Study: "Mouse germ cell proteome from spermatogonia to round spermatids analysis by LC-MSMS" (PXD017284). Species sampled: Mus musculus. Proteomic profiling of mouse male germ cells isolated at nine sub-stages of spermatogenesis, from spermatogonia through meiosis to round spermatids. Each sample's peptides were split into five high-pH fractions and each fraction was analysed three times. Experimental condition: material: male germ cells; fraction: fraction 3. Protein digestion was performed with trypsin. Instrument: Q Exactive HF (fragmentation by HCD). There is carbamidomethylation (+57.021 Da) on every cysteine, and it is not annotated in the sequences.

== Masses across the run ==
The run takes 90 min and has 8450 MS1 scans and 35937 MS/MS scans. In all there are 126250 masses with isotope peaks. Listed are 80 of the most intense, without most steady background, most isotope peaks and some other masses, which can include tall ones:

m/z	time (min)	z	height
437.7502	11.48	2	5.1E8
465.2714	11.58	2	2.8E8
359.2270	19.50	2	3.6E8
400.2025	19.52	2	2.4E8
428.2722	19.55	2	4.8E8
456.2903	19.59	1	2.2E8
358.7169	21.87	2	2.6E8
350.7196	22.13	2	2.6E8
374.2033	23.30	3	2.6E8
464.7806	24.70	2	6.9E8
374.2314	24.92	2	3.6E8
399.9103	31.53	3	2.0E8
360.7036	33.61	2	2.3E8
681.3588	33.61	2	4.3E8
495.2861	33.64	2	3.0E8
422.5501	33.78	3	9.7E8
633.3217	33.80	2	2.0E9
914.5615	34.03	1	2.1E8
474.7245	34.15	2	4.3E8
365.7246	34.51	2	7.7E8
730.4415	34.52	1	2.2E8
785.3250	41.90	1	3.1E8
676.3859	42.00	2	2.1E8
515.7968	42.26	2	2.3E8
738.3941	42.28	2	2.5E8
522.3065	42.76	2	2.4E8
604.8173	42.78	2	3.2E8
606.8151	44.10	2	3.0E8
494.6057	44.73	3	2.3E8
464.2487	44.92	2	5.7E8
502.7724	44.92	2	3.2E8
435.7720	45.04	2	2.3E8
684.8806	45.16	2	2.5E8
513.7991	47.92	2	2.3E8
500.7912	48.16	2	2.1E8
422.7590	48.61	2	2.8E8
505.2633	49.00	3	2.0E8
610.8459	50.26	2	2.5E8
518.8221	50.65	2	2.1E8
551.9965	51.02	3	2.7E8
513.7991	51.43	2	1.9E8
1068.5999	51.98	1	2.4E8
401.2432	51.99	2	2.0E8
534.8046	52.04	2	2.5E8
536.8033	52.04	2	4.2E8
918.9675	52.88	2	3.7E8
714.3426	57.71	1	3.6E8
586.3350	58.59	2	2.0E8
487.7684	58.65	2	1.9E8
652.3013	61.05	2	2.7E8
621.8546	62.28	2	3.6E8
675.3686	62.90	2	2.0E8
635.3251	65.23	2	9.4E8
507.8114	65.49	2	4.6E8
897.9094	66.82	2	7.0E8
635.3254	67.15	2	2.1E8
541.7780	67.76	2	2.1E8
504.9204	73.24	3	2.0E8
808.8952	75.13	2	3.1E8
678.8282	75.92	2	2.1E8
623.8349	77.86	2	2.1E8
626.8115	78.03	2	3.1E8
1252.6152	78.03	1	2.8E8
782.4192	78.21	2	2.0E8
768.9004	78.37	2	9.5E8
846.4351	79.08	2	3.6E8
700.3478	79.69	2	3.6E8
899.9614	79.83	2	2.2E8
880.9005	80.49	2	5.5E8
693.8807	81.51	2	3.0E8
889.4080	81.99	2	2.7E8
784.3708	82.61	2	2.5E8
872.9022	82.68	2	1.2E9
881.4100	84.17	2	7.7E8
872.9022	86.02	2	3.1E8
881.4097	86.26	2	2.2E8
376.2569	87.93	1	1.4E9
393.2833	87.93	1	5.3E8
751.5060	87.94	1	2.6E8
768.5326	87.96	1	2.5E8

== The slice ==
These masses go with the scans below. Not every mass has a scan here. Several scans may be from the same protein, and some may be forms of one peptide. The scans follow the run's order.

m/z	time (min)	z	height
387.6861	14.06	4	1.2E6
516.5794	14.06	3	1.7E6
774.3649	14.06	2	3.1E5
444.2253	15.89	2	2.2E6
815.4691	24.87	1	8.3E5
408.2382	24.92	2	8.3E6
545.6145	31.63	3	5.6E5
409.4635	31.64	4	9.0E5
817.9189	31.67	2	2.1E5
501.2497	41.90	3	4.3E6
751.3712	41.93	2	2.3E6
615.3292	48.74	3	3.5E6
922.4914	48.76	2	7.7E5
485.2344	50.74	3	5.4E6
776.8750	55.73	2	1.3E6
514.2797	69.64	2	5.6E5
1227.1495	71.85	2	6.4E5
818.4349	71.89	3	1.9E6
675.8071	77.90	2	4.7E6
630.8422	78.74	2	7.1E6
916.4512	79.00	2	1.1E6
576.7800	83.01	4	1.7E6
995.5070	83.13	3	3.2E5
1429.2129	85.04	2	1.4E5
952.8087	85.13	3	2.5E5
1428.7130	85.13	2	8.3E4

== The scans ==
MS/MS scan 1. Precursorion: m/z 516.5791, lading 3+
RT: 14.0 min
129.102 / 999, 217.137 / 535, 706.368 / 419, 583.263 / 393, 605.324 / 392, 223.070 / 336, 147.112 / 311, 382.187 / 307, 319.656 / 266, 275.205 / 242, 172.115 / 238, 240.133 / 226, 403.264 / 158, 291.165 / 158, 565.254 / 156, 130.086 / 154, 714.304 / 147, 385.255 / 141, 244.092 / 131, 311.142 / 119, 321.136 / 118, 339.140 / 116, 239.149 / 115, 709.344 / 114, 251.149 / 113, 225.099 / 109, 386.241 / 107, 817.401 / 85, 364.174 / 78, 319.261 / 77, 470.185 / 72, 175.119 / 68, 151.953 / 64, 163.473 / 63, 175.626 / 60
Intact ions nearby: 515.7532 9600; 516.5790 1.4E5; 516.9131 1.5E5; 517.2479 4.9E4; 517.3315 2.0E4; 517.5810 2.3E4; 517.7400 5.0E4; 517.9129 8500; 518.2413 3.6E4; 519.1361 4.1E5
Suggested sequence: MLHSNMQTSDQKK, firm
Ion assignments: 129.10 -> y1-18, 130.09 -> y1-17, 147.11 -> y1, 217.14 -> a2, 225.10 -> internal-HS, 244.09 -> internal-DQ, 251.15 -> internal-LH, 275.21 -> y2, 339.14 -> internal-HSN, 364.17 -> b3-18, 382.19 -> b3, 385.26 -> y3-18, 386.24 -> y3-17, 403.26 -> y3, 565.25 -> b5-18, 583.26 -> b5, 605.32 -> y5, 706.37 -> y6, 714.30 -> b6, 817.40 -> y7-17

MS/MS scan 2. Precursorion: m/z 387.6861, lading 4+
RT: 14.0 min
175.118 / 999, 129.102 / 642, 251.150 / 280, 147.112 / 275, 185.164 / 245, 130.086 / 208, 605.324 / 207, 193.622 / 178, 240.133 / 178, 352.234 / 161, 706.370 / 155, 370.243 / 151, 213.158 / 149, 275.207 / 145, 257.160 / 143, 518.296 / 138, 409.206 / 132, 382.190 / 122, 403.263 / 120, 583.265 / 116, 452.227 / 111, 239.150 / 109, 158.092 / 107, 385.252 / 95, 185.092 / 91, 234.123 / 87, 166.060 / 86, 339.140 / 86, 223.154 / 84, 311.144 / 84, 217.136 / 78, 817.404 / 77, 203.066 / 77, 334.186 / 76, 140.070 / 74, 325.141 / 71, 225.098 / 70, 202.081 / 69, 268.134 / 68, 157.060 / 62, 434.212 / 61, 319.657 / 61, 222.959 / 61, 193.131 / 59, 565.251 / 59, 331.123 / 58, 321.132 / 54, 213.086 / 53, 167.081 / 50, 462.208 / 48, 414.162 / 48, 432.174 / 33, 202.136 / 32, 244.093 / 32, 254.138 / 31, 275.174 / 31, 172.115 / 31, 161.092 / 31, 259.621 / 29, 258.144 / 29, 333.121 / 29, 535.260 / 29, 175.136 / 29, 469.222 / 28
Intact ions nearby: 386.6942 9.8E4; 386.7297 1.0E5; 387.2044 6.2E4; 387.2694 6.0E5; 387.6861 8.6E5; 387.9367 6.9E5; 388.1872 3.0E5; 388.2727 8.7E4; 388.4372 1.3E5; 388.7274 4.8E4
Same neutral mass as scan 1, at another charge and at about the same time. The peaks in common include that scan's b3, b5, y1, y2, y3, y5 and y6.
Suggested sequence: MLHSNMQTSDQKK, firm
Ion assignments: 129.10 -> y1-18, 130.09 -> y1-17, 147.11 -> y1, 193.62 -> y3-17(2+), 202.14 -> y3(2+), 217.14 -> a2, 275.21 -> y2, 321.13 -> internal-HSN-18, 331.12 -> internal-SDQ, 333.12 -> internal-SNM, 339.14 -> internal-HSN, 382.19 -> b3, 385.25 -> y3-18, 403.26 -> y3, 409.21 -> y7-17(2+), 432.17 -> internal-QTSD, 452.23 -> internal-LHSN, 469.22 -> b4, 518.30 -> y4, 565.25 -> b5-18, 583.27 -> b5, 605.32 -> y5, 706.37 -> y6, 817.40 -> y7-17

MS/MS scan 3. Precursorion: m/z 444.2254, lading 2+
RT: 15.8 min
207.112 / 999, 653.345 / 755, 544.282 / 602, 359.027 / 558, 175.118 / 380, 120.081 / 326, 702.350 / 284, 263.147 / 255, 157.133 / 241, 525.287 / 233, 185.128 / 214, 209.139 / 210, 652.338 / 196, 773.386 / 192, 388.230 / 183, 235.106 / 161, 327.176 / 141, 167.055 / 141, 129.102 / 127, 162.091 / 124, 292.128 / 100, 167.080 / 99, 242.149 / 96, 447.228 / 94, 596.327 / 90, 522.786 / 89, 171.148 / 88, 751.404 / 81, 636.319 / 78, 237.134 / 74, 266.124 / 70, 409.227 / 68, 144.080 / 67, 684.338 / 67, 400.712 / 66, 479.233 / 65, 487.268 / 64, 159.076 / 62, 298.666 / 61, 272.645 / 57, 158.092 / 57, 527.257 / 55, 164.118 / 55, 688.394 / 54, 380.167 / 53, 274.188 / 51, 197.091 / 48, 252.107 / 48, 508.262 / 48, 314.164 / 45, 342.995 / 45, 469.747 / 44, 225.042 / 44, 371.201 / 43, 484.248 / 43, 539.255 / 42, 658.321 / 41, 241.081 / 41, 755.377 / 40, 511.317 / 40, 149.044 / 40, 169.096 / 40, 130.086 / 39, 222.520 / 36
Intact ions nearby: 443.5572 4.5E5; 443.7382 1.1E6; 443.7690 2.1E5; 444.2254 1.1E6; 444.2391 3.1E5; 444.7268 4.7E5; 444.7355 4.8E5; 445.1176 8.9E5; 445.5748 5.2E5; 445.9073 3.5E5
Suggested sequence: SFGAHNVR, firm
Ion assignments: 120.08 -> Imm-F, 158.09 -> y1-17, 175.12 -> y1, 207.11 -> a2, 235.11 -> b2, 252.11 -> internal-HN, 263.15 -> y4(2+), 266.12 -> internal-GAH, 274.19 -> y2, 292.13 -> b3, 298.67 -> y5(2+), 327.18 -> y6(2+), 371.20 -> y3-17, 380.17 -> internal-GAHN, 388.23 -> y3, 400.71 -> y7(2+), 508.26 -> y4-17, 525.29 -> y4, 596.33 -> y5, 636.32 -> y6-17, 653.35 -> y6
Likely interfering peptide: IAGTPGTGGR [z=2] - 185.13 -> b2, 242.15 -> b3, 447.23 -> y5, 544.28 -> y6, 702.35 -> y8, 773.39 -> y9

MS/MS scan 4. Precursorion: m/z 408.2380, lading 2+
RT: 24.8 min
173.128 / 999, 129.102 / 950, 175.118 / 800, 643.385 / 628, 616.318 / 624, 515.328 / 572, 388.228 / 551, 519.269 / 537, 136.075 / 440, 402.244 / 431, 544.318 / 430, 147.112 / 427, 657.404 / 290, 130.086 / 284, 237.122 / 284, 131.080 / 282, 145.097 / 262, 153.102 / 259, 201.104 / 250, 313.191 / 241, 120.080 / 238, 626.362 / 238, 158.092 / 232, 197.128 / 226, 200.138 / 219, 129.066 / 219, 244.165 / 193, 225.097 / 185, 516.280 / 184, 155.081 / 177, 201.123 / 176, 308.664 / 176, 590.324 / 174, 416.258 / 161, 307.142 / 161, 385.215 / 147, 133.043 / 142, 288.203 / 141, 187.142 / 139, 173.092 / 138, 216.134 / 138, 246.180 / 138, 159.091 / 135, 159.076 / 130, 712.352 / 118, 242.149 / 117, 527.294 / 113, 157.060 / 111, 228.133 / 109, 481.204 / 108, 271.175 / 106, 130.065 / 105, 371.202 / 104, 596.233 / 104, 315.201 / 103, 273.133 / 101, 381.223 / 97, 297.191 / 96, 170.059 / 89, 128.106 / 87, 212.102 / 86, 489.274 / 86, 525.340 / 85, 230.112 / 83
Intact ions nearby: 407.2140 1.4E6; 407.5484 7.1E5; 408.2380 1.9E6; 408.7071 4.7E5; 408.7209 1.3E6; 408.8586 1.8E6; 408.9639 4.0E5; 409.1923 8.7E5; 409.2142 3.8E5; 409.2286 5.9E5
Suggested sequence: ATQINIR, good
Ion assignments: 145.10 -> a2, 155.08 -> b2-18, 158.09 -> y1-17, 173.09 -> b2, 175.12 -> y1, 271.18 -> y2-17, 288.20 -> y2, 385.22 -> y3-17, 402.24 -> y3, 515.33 -> y4, 626.36 -> y5-17, 643.39 -> y5
Likely interfering peptide: SKVPLVDSSCK [z=3] - 147.11 -> y1, 216.13 -> b2, 307.14 -> y2, 315.20 -> b3, 481.20 -> y4, 525.34 -> b5, 596.23 -> y5

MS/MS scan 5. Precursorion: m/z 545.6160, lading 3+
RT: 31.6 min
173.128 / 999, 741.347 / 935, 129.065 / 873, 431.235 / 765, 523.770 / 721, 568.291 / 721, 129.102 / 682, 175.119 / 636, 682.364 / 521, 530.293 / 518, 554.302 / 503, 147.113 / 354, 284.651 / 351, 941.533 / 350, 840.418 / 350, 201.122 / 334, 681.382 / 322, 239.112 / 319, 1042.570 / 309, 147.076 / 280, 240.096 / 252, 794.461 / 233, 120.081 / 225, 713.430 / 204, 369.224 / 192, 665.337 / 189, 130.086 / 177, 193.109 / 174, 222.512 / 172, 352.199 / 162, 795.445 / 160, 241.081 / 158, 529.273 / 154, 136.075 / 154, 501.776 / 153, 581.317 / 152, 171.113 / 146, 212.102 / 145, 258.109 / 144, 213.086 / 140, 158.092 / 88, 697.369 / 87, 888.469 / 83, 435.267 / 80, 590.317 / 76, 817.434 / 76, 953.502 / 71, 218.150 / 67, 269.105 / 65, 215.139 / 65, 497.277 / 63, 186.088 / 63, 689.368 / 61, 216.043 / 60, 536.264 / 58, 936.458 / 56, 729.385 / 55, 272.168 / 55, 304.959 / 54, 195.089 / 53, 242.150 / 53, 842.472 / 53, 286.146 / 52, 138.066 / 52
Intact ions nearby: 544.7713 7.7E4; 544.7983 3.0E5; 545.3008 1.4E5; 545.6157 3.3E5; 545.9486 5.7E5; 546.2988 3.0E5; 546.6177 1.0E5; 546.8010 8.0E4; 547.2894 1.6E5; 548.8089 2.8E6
Suggested sequence: EQPTHTFLIHGAQR, firm
Ion assignments: 120.08 -> Imm-F, 158.09 -> y1-17, 175.12 -> y1, 240.10 -> b2-18, 241.08 -> b2-17, 258.11 -> b2, 284.65 -> y5(2+), 286.15 -> y2-17, 431.24 -> y4, 568.29 -> y5, 581.32 -> y10-18(2+), 590.32 -> y10(2+), 681.38 -> y6, 689.37 -> y12(2+), 697.37 -> internal-PTHTFL, 794.46 -> y7, 936.46 -> b8-18, 941.53 -> y8, 1042.57 -> y9

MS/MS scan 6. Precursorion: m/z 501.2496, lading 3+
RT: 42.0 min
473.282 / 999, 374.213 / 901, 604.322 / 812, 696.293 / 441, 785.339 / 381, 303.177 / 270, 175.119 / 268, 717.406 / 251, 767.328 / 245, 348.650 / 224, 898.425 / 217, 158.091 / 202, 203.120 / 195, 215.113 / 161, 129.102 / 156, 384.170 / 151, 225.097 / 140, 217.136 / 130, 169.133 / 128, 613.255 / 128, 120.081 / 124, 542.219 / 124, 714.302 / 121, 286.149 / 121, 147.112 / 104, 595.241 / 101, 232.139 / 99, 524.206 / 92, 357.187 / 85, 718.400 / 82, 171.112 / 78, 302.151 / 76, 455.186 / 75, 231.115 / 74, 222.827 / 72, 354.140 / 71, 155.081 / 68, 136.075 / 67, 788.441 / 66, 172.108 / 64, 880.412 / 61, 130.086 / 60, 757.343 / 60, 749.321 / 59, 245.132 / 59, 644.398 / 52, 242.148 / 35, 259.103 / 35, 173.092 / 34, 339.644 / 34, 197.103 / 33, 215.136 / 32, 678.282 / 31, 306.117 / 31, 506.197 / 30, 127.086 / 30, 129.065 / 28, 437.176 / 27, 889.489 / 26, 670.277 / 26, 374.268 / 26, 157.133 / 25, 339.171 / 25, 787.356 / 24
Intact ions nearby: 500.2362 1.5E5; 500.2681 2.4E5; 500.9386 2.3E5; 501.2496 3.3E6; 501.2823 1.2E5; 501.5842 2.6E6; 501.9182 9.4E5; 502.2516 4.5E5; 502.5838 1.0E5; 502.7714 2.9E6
Suggested sequence: HSETSATALMVAAGR, firm
Ion assignments: 129.07 -> internal-AG, 155.08 -> internal-AT-18, 158.09 -> y1-17, 171.11 -> internal-VA, 173.09 -> internal-AT, 175.12 -> y1, 197.10 -> a2, 203.12 -> internal-MV-28, 215.11 -> y2-17, 217.14 -> internal-LM-28, 225.10 -> b2, 231.12 -> internal-MV, 232.14 -> y2, 242.15 -> internal-VAA, 245.13 -> internal-LM, 286.15 -> y3-17, 302.15 -> internal-MVA, 303.18 -> y3, 348.65 -> b7-18(2+), 354.14 -> b3, 357.19 -> y4-17, 374.21 -> y4, 384.17 -> b8-18(2+), 437.18 -> b4-18, 455.19 -> b4, 473.28 -> y5, 524.21 -> b5-18, 542.22 -> b5, 595.24 -> b6-18, 604.32 -> y6, 613.26 -> b6, 696.29 -> b7-18, 714.30 -> b7, 717.41 -> y7, 757.34 -> a8, 767.33 -> b8-18, 785.34 -> b8, 788.44 -> y8, 880.41 -> b9-18, 889.49 -> y9, 898.43 -> b9

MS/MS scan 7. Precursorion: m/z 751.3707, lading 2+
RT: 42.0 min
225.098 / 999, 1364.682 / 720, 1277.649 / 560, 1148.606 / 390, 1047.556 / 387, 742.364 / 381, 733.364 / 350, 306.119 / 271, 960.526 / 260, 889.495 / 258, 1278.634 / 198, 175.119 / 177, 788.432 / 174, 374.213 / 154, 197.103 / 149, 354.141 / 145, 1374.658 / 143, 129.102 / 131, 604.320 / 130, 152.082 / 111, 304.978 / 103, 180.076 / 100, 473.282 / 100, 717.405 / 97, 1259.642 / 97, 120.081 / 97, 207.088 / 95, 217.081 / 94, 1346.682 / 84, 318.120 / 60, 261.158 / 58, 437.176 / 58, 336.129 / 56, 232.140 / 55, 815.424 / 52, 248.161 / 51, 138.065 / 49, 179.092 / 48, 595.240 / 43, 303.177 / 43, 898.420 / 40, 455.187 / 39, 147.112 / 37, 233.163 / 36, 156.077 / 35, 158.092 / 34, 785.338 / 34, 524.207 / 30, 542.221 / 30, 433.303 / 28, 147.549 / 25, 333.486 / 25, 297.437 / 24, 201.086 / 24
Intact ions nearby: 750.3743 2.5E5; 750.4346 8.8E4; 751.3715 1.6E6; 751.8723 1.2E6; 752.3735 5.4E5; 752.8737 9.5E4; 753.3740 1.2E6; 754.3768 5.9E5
The same neutral mass as scan 6, at another charge and at about the same time. The peaks in common include that scan's y2, y3, y4, y5, y6, y7, y8 and y9.
Suggested sequence: HSETSATALMVAAGR, firm
Ion assignments: 158.09 -> y1-17, 175.12 -> y1, 197.10 -> a2, 207.09 -> b2-18, 217.08 -> internal-SE, 225.10 -> b2, 232.14 -> y2, 303.18 -> y3, 336.13 -> b3-18, 354.14 -> b3, 374.21 -> y4, 437.18 -> b4-18, 455.19 -> b4, 473.28 -> y5, 524.21 -> b5-18, 542.22 -> b5, 595.24 -> b6-18, 604.32 -> y6, 717.41 -> y7, 742.36 -> prec-18(2+), 785.34 -> b8, 788.43 -> y8, 889.50 -> y9, 898.42 -> b9, 960.53 -> y10, 1047.56 -> y11, 1148.61 -> y12, 1259.64 -> y13-18, 1277.65 -> y13, 1346.68 -> y14-18, 1364.68 -> y14

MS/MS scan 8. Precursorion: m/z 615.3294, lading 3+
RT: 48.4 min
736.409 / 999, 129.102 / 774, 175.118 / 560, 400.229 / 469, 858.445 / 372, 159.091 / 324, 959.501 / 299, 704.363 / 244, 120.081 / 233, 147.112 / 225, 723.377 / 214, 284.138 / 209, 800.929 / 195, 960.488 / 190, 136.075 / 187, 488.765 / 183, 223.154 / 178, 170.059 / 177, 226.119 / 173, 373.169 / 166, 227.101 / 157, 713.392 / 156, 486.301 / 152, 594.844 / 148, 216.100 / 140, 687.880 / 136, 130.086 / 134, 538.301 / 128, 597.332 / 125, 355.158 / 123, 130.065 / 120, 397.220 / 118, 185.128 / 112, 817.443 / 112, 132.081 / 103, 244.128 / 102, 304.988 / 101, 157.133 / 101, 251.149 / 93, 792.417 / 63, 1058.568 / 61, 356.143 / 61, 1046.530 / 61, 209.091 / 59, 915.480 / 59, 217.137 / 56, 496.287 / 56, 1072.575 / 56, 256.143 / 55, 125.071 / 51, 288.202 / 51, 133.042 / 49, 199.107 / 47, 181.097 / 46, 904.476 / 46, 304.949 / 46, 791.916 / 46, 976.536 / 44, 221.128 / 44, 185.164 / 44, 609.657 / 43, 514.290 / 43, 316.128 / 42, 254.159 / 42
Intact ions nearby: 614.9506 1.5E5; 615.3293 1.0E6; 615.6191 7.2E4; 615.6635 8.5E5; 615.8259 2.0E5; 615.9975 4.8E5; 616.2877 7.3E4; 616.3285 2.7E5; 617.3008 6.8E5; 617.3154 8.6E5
Suggested sequence: KDEPWLVPRPPEPQR, firm
Ion assignments: 159.09 -> Imm-W, 175.12 -> y1, 226.12 -> b2-18, 227.10 -> b2-17, 244.13 -> b2, 254.16 -> internal-PR, 256.14 -> internal-PW-28, 284.14 -> internal-PW, 355.16 -> b3-18, 356.14 -> b3-17, 373.17 -> b3, 397.22 -> internal-PWL, 400.23 -> y3, 488.77 -> y8(2+), 496.29 -> internal-PWLV, 538.30 -> y9(2+), 594.84 -> y10(2+), 609.66 -> prec-17(3+), 687.88 -> y11(2+), 723.38 -> y6, 736.41 -> y12(2+), 792.42 -> y13-17(2+), 800.93 -> y13(2+), 858.45 -> y14(2+), 959.50 -> y8-17, 976.54 -> y8, 1058.57 -> y9-17

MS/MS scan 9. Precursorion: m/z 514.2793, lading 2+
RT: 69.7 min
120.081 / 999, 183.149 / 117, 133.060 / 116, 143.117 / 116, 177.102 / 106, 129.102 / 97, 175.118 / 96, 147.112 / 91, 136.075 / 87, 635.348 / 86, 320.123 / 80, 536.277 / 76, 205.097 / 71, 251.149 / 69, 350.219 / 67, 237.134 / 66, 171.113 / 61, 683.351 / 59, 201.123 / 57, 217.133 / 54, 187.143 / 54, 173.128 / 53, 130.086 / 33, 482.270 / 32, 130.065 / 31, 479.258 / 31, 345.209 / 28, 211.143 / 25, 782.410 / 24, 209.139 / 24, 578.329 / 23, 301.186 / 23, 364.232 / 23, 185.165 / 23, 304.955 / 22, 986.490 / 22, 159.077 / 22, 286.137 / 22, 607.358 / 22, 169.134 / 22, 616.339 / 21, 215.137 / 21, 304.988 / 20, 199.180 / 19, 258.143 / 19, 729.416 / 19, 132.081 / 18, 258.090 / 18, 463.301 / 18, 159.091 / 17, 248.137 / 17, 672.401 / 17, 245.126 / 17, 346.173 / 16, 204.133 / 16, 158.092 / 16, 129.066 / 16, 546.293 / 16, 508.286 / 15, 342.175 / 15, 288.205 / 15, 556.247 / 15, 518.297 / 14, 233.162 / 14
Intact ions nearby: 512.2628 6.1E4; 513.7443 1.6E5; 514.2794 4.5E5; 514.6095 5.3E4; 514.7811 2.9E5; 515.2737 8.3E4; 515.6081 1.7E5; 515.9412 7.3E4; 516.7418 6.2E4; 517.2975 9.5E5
Suggested sequence: FGDILHVIN, firm
Ion assignments: 120.08 -> Imm-F, 133.06 -> y1, 177.10 -> a2, 205.10 -> b2, 209.14 -> internal-HV-28, 237.13 -> internal-HV, 251.15 -> internal-LH, 286.14 -> internal-GDI, 320.12 -> b3, 342.18 -> b6(2+), 345.21 -> y3, 350.22 -> internal-LHV, 364.23 -> internal-ILH, 463.30 -> internal-ILHV, 479.26 -> internal-DILH, 482.27 -> y4, 518.30 -> a5, 546.29 -> b5, 578.33 -> y5-17, 683.35 -> b6, 782.41 -> b7

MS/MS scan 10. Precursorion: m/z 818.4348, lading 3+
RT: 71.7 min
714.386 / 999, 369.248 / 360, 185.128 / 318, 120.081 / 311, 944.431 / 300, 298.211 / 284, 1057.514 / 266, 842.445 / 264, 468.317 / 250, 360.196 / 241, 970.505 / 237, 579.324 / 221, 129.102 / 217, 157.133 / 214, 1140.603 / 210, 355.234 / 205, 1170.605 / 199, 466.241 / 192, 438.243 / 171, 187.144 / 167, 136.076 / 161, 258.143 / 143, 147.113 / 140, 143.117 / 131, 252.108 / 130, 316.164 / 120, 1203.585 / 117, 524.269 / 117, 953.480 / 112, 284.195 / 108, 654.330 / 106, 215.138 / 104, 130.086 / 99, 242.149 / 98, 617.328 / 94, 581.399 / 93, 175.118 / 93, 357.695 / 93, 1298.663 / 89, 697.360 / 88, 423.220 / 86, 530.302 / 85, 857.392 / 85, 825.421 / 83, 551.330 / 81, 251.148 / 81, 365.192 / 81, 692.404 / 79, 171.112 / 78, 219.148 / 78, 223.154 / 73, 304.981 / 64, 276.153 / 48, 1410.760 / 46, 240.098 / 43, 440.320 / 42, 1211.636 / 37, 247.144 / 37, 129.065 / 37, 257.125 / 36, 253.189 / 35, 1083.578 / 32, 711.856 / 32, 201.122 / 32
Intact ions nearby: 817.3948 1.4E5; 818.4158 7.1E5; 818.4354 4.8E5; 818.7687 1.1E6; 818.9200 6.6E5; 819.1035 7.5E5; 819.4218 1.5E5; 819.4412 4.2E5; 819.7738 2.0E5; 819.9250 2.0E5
Suggested sequence: AIIAVLSTEEQSAGLQQPSGIGQR, firm
Ion assignments: 129.07 -> internal-AG, 143.12 -> internal-AV-28, 157.13 -> a2, 171.11 -> internal-AV, 175.12 -> y1, 185.13 -> b2, 201.12 -> internal-LS, 242.15 -> internal-LQ, 257.13 -> internal-QQ, 258.14 -> internal-SGI, 284.20 -> internal-IAV, 298.21 -> b3, 357.70 -> y7(2+), 360.20 -> y3, 369.25 -> b4, 440.32 -> a5, 468.32 -> b5, 530.30 -> y5, 581.40 -> b6, 617.33 -> y6, 697.36 -> y7-17, 714.39 -> y7, 825.42 -> y8-17, 842.45 -> y8, 953.48 -> y9-17, 970.51 -> y9, 1083.58 -> y10, 1140.60 -> y11, 1211.64 -> y12, 1298.66 -> y13

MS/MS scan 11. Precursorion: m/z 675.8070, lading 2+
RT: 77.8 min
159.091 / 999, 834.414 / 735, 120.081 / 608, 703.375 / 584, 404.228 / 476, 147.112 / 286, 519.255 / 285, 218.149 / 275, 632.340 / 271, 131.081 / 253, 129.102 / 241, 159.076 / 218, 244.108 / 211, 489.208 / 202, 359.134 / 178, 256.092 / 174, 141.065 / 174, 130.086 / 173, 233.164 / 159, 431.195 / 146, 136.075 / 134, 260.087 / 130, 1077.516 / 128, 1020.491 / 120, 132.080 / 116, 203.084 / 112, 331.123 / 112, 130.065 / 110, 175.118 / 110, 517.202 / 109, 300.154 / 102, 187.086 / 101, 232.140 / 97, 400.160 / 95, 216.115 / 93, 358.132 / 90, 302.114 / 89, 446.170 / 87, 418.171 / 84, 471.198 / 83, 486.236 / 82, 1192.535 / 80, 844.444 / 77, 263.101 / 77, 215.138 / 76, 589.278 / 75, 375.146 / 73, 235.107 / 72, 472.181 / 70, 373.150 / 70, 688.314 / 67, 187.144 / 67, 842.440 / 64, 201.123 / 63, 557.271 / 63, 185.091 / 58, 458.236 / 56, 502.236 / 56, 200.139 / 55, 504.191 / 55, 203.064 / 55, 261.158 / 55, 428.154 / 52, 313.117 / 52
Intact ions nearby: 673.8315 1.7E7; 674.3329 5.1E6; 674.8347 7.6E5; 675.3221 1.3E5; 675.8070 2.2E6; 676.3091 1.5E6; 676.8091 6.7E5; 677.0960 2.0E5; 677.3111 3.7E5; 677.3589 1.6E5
Suggested sequence: ASN[Deamidated]GWMALDWAK, firm
Ion assignments: 129.10 -> y1-18, 130.09 -> y1-17, 131.08 -> a2, 141.07 -> b2-18, 147.11 -> y1, 159.08 -> b2, 159.09 -> Imm-W, 200.14 -> y2-18, 201.12 -> y2-17, 203.06 -> internal-SN[Deamidated], 203.08 -> internal-MA, 216.12 -> internal-GW-28, 218.15 -> y2, 244.11 -> internal-GW, 256.09 -> b3-18, 260.09 -> internal-SN[Deamidated]G, 300.15 -> internal-ALD, 302.11 -> internal-DW, 331.12 -> b4, 359.13 -> internal-N[Deamidated]GW, 373.15 -> internal-DWA, 375.15 -> internal-GWM, 404.23 -> y3, 431.20 -> internal-MALD, 486.24 -> internal-ALDW, 489.21 -> a5, 517.20 -> b5, 519.26 -> y4, 632.34 -> y5, 703.38 -> y6, 834.41 -> y7, 1020.49 -> y8, 1077.52 -> y9, 1192.54 -> y10

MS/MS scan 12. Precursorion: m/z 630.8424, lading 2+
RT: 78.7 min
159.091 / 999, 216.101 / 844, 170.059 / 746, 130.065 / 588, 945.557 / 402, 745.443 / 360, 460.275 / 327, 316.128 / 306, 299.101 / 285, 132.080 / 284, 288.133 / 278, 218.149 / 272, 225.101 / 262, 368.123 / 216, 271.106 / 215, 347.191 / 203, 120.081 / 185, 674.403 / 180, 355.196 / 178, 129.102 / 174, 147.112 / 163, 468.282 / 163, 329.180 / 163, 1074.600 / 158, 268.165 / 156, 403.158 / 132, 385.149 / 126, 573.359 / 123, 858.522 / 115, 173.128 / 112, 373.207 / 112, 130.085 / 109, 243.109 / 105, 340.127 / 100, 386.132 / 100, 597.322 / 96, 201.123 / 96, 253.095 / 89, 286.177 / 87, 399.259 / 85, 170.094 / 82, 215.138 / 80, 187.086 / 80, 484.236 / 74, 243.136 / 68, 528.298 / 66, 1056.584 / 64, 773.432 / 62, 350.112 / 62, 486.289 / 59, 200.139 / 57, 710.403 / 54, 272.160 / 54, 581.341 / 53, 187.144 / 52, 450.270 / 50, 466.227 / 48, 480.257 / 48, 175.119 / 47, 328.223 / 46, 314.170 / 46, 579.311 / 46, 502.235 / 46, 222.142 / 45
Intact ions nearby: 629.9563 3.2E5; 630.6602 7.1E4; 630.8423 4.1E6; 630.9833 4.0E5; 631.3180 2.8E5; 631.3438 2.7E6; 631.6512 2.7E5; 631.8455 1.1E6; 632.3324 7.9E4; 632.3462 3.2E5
Suggested sequence: WESIATILEAK, firm
Ion assignments: 129.10 -> y1-18, 130.09 -> y1-17, 147.11 -> y1, 159.09 -> Imm-W, 187.14 -> internal-TI-28, 200.14 -> y2-18, 201.12 -> y2-17, 215.14 -> internal-TI, 218.15 -> y2, 268.17 -> internal-IAT-18, 272.16 -> internal-SIA, 286.18 -> internal-IAT, 288.13 -> a2, 314.17 -> internal-LEA, 316.13 -> b2, 328.22 -> internal-TIL, 329.18 -> y3-18, 347.19 -> y3, 373.21 -> internal-SIAT, 385.15 -> b3-18, 399.26 -> internal-IATI, 403.16 -> b3, 460.28 -> y4, 573.36 -> y5, 674.40 -> y6, 745.44 -> y7, 858.52 -> y8, 945.56 -> y9, 1056.58 -> y10-18, 1074.60 -> y10

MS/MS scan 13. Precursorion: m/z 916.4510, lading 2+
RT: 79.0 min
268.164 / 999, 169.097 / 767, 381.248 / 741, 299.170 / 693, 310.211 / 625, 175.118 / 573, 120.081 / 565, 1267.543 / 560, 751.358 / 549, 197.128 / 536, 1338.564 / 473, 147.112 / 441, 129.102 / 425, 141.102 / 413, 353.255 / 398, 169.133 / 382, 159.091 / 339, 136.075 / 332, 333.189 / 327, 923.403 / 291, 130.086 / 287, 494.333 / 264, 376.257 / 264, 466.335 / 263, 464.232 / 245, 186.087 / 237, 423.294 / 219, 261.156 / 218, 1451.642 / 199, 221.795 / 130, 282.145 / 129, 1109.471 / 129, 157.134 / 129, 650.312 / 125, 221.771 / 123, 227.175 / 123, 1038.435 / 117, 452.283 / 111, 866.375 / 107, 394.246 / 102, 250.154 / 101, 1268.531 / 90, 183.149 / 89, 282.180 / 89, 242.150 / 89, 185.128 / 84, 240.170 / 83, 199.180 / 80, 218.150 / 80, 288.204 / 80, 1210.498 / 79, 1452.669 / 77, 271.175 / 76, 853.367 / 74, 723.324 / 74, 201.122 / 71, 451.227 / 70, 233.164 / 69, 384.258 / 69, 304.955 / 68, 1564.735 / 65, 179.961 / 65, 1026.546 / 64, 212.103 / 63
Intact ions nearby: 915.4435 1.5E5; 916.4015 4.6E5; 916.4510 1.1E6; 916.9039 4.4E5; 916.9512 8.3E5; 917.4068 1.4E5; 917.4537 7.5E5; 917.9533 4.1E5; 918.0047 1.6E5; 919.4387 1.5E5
Suggested sequence: APVLLAGTADGN[Deamidated]TWMWK, firm
Ion assignments: 129.10 -> y1-18, 130.09 -> y1-17, 141.10 -> a2, 147.11 -> y1, 157.13 -> internal-LA-28, 159.09 -> Imm-W, 169.10 -> b2, 169.13 -> internal-PV-28, 185.13 -> internal-LA, 197.13 -> internal-PV, 199.18 -> internal-LL-28, 227.18 -> internal-LL, 240.17 -> a3, 242.15 -> internal-LAG, 250.15 -> b3-18, 268.16 -> b3, 310.21 -> internal-PVL, 333.19 -> y2, 353.26 -> a4, 381.25 -> b4, 423.29 -> internal-PVLL, 464.23 -> y3, 466.34 -> a5, 494.33 -> b5, 650.31 -> y4, 751.36 -> y5, 866.38 -> y6, 923.40 -> y7, 1038.44 -> y8, 1109.47 -> y9, 1210.50 -> y10, 1267.54 -> y11, 1338.56 -> y12, 1451.64 -> y13, 1564.74 -> y14

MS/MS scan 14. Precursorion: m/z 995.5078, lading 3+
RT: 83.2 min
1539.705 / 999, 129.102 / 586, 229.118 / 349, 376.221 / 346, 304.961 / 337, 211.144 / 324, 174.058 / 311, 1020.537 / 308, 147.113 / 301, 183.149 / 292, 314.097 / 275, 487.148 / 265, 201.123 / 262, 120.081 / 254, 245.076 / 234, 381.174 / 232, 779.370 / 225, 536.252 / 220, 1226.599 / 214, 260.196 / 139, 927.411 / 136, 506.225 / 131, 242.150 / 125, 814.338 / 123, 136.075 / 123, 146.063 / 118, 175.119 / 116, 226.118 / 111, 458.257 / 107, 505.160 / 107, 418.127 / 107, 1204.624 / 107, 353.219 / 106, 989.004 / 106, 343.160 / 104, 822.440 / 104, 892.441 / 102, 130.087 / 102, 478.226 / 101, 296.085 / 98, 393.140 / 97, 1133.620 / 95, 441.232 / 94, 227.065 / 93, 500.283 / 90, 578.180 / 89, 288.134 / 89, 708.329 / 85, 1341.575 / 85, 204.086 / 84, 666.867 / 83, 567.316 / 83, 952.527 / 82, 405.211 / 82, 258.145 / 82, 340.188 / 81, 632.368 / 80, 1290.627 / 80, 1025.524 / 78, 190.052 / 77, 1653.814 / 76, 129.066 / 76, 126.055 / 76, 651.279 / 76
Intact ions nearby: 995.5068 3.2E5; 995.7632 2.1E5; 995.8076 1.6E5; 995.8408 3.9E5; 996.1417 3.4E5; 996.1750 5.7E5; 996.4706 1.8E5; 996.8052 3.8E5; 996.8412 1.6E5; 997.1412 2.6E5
Suggested sequence: KIPPAN[Deamidated]GQAAAIQALPTDWLIYDEMTR, fair
Ion assignments: 136.08 -> Imm-Y, 175.12 -> y1, 340.19 -> b7(2+), 381.17 -> internal-PPAN[Deamidated], 536.25 -> y4, 567.32 -> b12(2+), 651.28 -> y5, 666.87 -> b14(2+), 814.34 -> y6, 927.41 -> y7, 1020.54 -> b11, 1133.62 -> b12, 1226.60 -> y9, 1539.71 -> y12

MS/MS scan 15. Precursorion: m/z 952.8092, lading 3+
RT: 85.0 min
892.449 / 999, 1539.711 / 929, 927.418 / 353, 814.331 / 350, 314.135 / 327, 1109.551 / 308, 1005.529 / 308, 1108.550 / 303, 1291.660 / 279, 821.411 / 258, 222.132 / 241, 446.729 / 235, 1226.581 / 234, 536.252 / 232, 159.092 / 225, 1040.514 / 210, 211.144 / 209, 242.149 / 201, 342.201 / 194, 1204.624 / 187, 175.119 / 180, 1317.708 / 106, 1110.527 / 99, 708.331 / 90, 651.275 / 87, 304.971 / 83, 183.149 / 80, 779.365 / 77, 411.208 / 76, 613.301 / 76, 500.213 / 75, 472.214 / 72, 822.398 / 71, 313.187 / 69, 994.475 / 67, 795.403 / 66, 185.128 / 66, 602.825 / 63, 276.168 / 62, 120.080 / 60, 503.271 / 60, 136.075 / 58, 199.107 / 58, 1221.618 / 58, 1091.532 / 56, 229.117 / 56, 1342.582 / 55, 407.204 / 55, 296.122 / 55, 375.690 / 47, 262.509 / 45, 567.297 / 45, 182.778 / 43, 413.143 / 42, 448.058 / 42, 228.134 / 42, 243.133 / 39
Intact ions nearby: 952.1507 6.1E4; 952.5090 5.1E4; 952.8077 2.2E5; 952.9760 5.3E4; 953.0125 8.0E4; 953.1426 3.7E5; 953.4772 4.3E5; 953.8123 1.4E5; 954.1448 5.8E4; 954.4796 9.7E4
Suggested sequence: IPPAN[Deamidated]GQAAAIQALPTDWLIYDEMTR, good
Ion assignments: 136.08 -> Imm-Y, 159.09 -> Imm-W, 175.12 -> y1, 183.15 -> a2, 185.13 -> internal-AI, 199.11 -> internal-PT, 211.14 -> b2, 242.15 -> internal-IQ, 276.17 -> y2, 296.12 -> internal-PTD-18, 313.19 -> internal-AIQ, 314.14 -> internal-PTD, 407.20 -> y3, 500.21 -> internal-PTDW, 536.25 -> y4, 651.28 -> y5, 814.33 -> y6, 821.41 -> b9, 892.45 -> b10, 927.42 -> y7, 1005.53 -> b11, 1040.51 -> y8, 1204.62 -> b13, 1226.58 -> y9, 1317.71 -> b14, 1539.71 -> y12

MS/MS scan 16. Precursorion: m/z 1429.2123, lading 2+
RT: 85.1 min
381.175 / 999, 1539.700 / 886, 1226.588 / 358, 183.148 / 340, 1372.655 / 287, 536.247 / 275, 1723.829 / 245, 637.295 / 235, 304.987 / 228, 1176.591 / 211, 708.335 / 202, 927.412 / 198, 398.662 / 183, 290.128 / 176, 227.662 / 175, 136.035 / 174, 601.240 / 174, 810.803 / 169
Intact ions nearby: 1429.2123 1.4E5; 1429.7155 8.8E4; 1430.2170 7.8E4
Suggested sequence: IPPAN[Deamidated]GQAAAIQALPTDWLIYDEMTR via the M+1 peak, tentative
Ion assignments: 183.15 -> a2, 381.18 -> internal-PPAN[Deamidated], 536.25 -> y4, 927.41 -> y7, 1226.59 -> y9, 1539.70 -> y12, 1723.83 -> y14

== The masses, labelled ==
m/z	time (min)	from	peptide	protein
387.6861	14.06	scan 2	MLHSNMQTSDQKK	Ythdc2
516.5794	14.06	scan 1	MLHSNMQTSDQKK	Ythdc2
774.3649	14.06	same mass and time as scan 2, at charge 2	MLHSNMQTSDQKK	Ythdc2
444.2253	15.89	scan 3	SFGAHNVR	Ecsit
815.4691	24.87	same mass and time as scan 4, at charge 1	ATQINIR	Kif4
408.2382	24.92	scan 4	ATQINIR	Kif4
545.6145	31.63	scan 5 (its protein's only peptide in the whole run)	EQPTHTFLIHGAQR	Slc27a3 (rests on one peptide)
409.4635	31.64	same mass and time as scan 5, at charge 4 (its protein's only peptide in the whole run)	EQPTHTFLIHGAQR	Slc27a3 (rests on one peptide)
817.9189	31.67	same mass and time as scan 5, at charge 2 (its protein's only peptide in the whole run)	EQPTHTFLIHGAQR	Slc27a3 (rests on one peptide)
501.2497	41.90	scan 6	HSETSATALMVAAGR	Ythdc2
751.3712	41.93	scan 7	HSETSATALMVAAGR	Ythdc2
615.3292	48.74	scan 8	KDEPWLVPRPPEPQR	Ecsit
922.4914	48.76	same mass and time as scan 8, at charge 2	KDEPWLVPRPPEPQR	Ecsit
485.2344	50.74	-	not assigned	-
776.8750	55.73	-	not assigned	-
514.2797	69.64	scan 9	FGDILHVIN	Dlg1
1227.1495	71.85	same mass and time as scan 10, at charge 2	AIIAVLSTEEQSAGLQQPSGIGQR	Ythdc2
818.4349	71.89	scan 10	AIIAVLSTEEQSAGLQQPSGIGQR	Ythdc2
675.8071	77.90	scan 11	ASN[Deamidated]GWMALDWAK	Ythdc2
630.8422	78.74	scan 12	WESIATILEAK	Kif4
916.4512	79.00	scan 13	APVLLAGTADGN[Deamidated]TWMWK	Aamp
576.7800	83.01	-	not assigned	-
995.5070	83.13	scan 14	KIPPAN[Deamidated]GQAAAIQALPTDWLIYDEMTR (uncertain)	Ythdc2, if the peptide is right
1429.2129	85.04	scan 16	IPPAN[Deamidated]GQAAAIQALPTDWLIYDEMTR via the M+1 peak (uncertain)	Ythdc2, if the peptide is right
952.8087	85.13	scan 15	IPPAN[Deamidated]GQAAAIQALPTDWLIYDEMTR	Ythdc2
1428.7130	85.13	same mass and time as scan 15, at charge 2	IPPAN[Deamidated]GQAAAIQALPTDWLIYDEMTR	Ythdc2

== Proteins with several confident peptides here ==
- Scans 1, 2, 6, 7, 10, 11 and 15: 5 peptides of 3'-5' RNA helicase YTHDC2 (Ythdc2, B2RR83). These scans cover residues 518-532, 552-563, 675-687, 1032-1057 and 1170-1193 of its 1445 residues. Scans 14 and 16 may belong here too.
- Scans 3 and 8: 2 peptides of Evolutionarily conserved signaling intermediate in Toll pathway, mitochondrial (Ecsit, Q9QZH6). These scans cover residues 49-63 and 95-102 of its 435 residues.
- Scans 4 and 12: 2 peptides of Chromosome-associated kinesin KIF4 (Kif4, P33174). These scans cover residues 159-165 and 855-865 of its 1231 residues.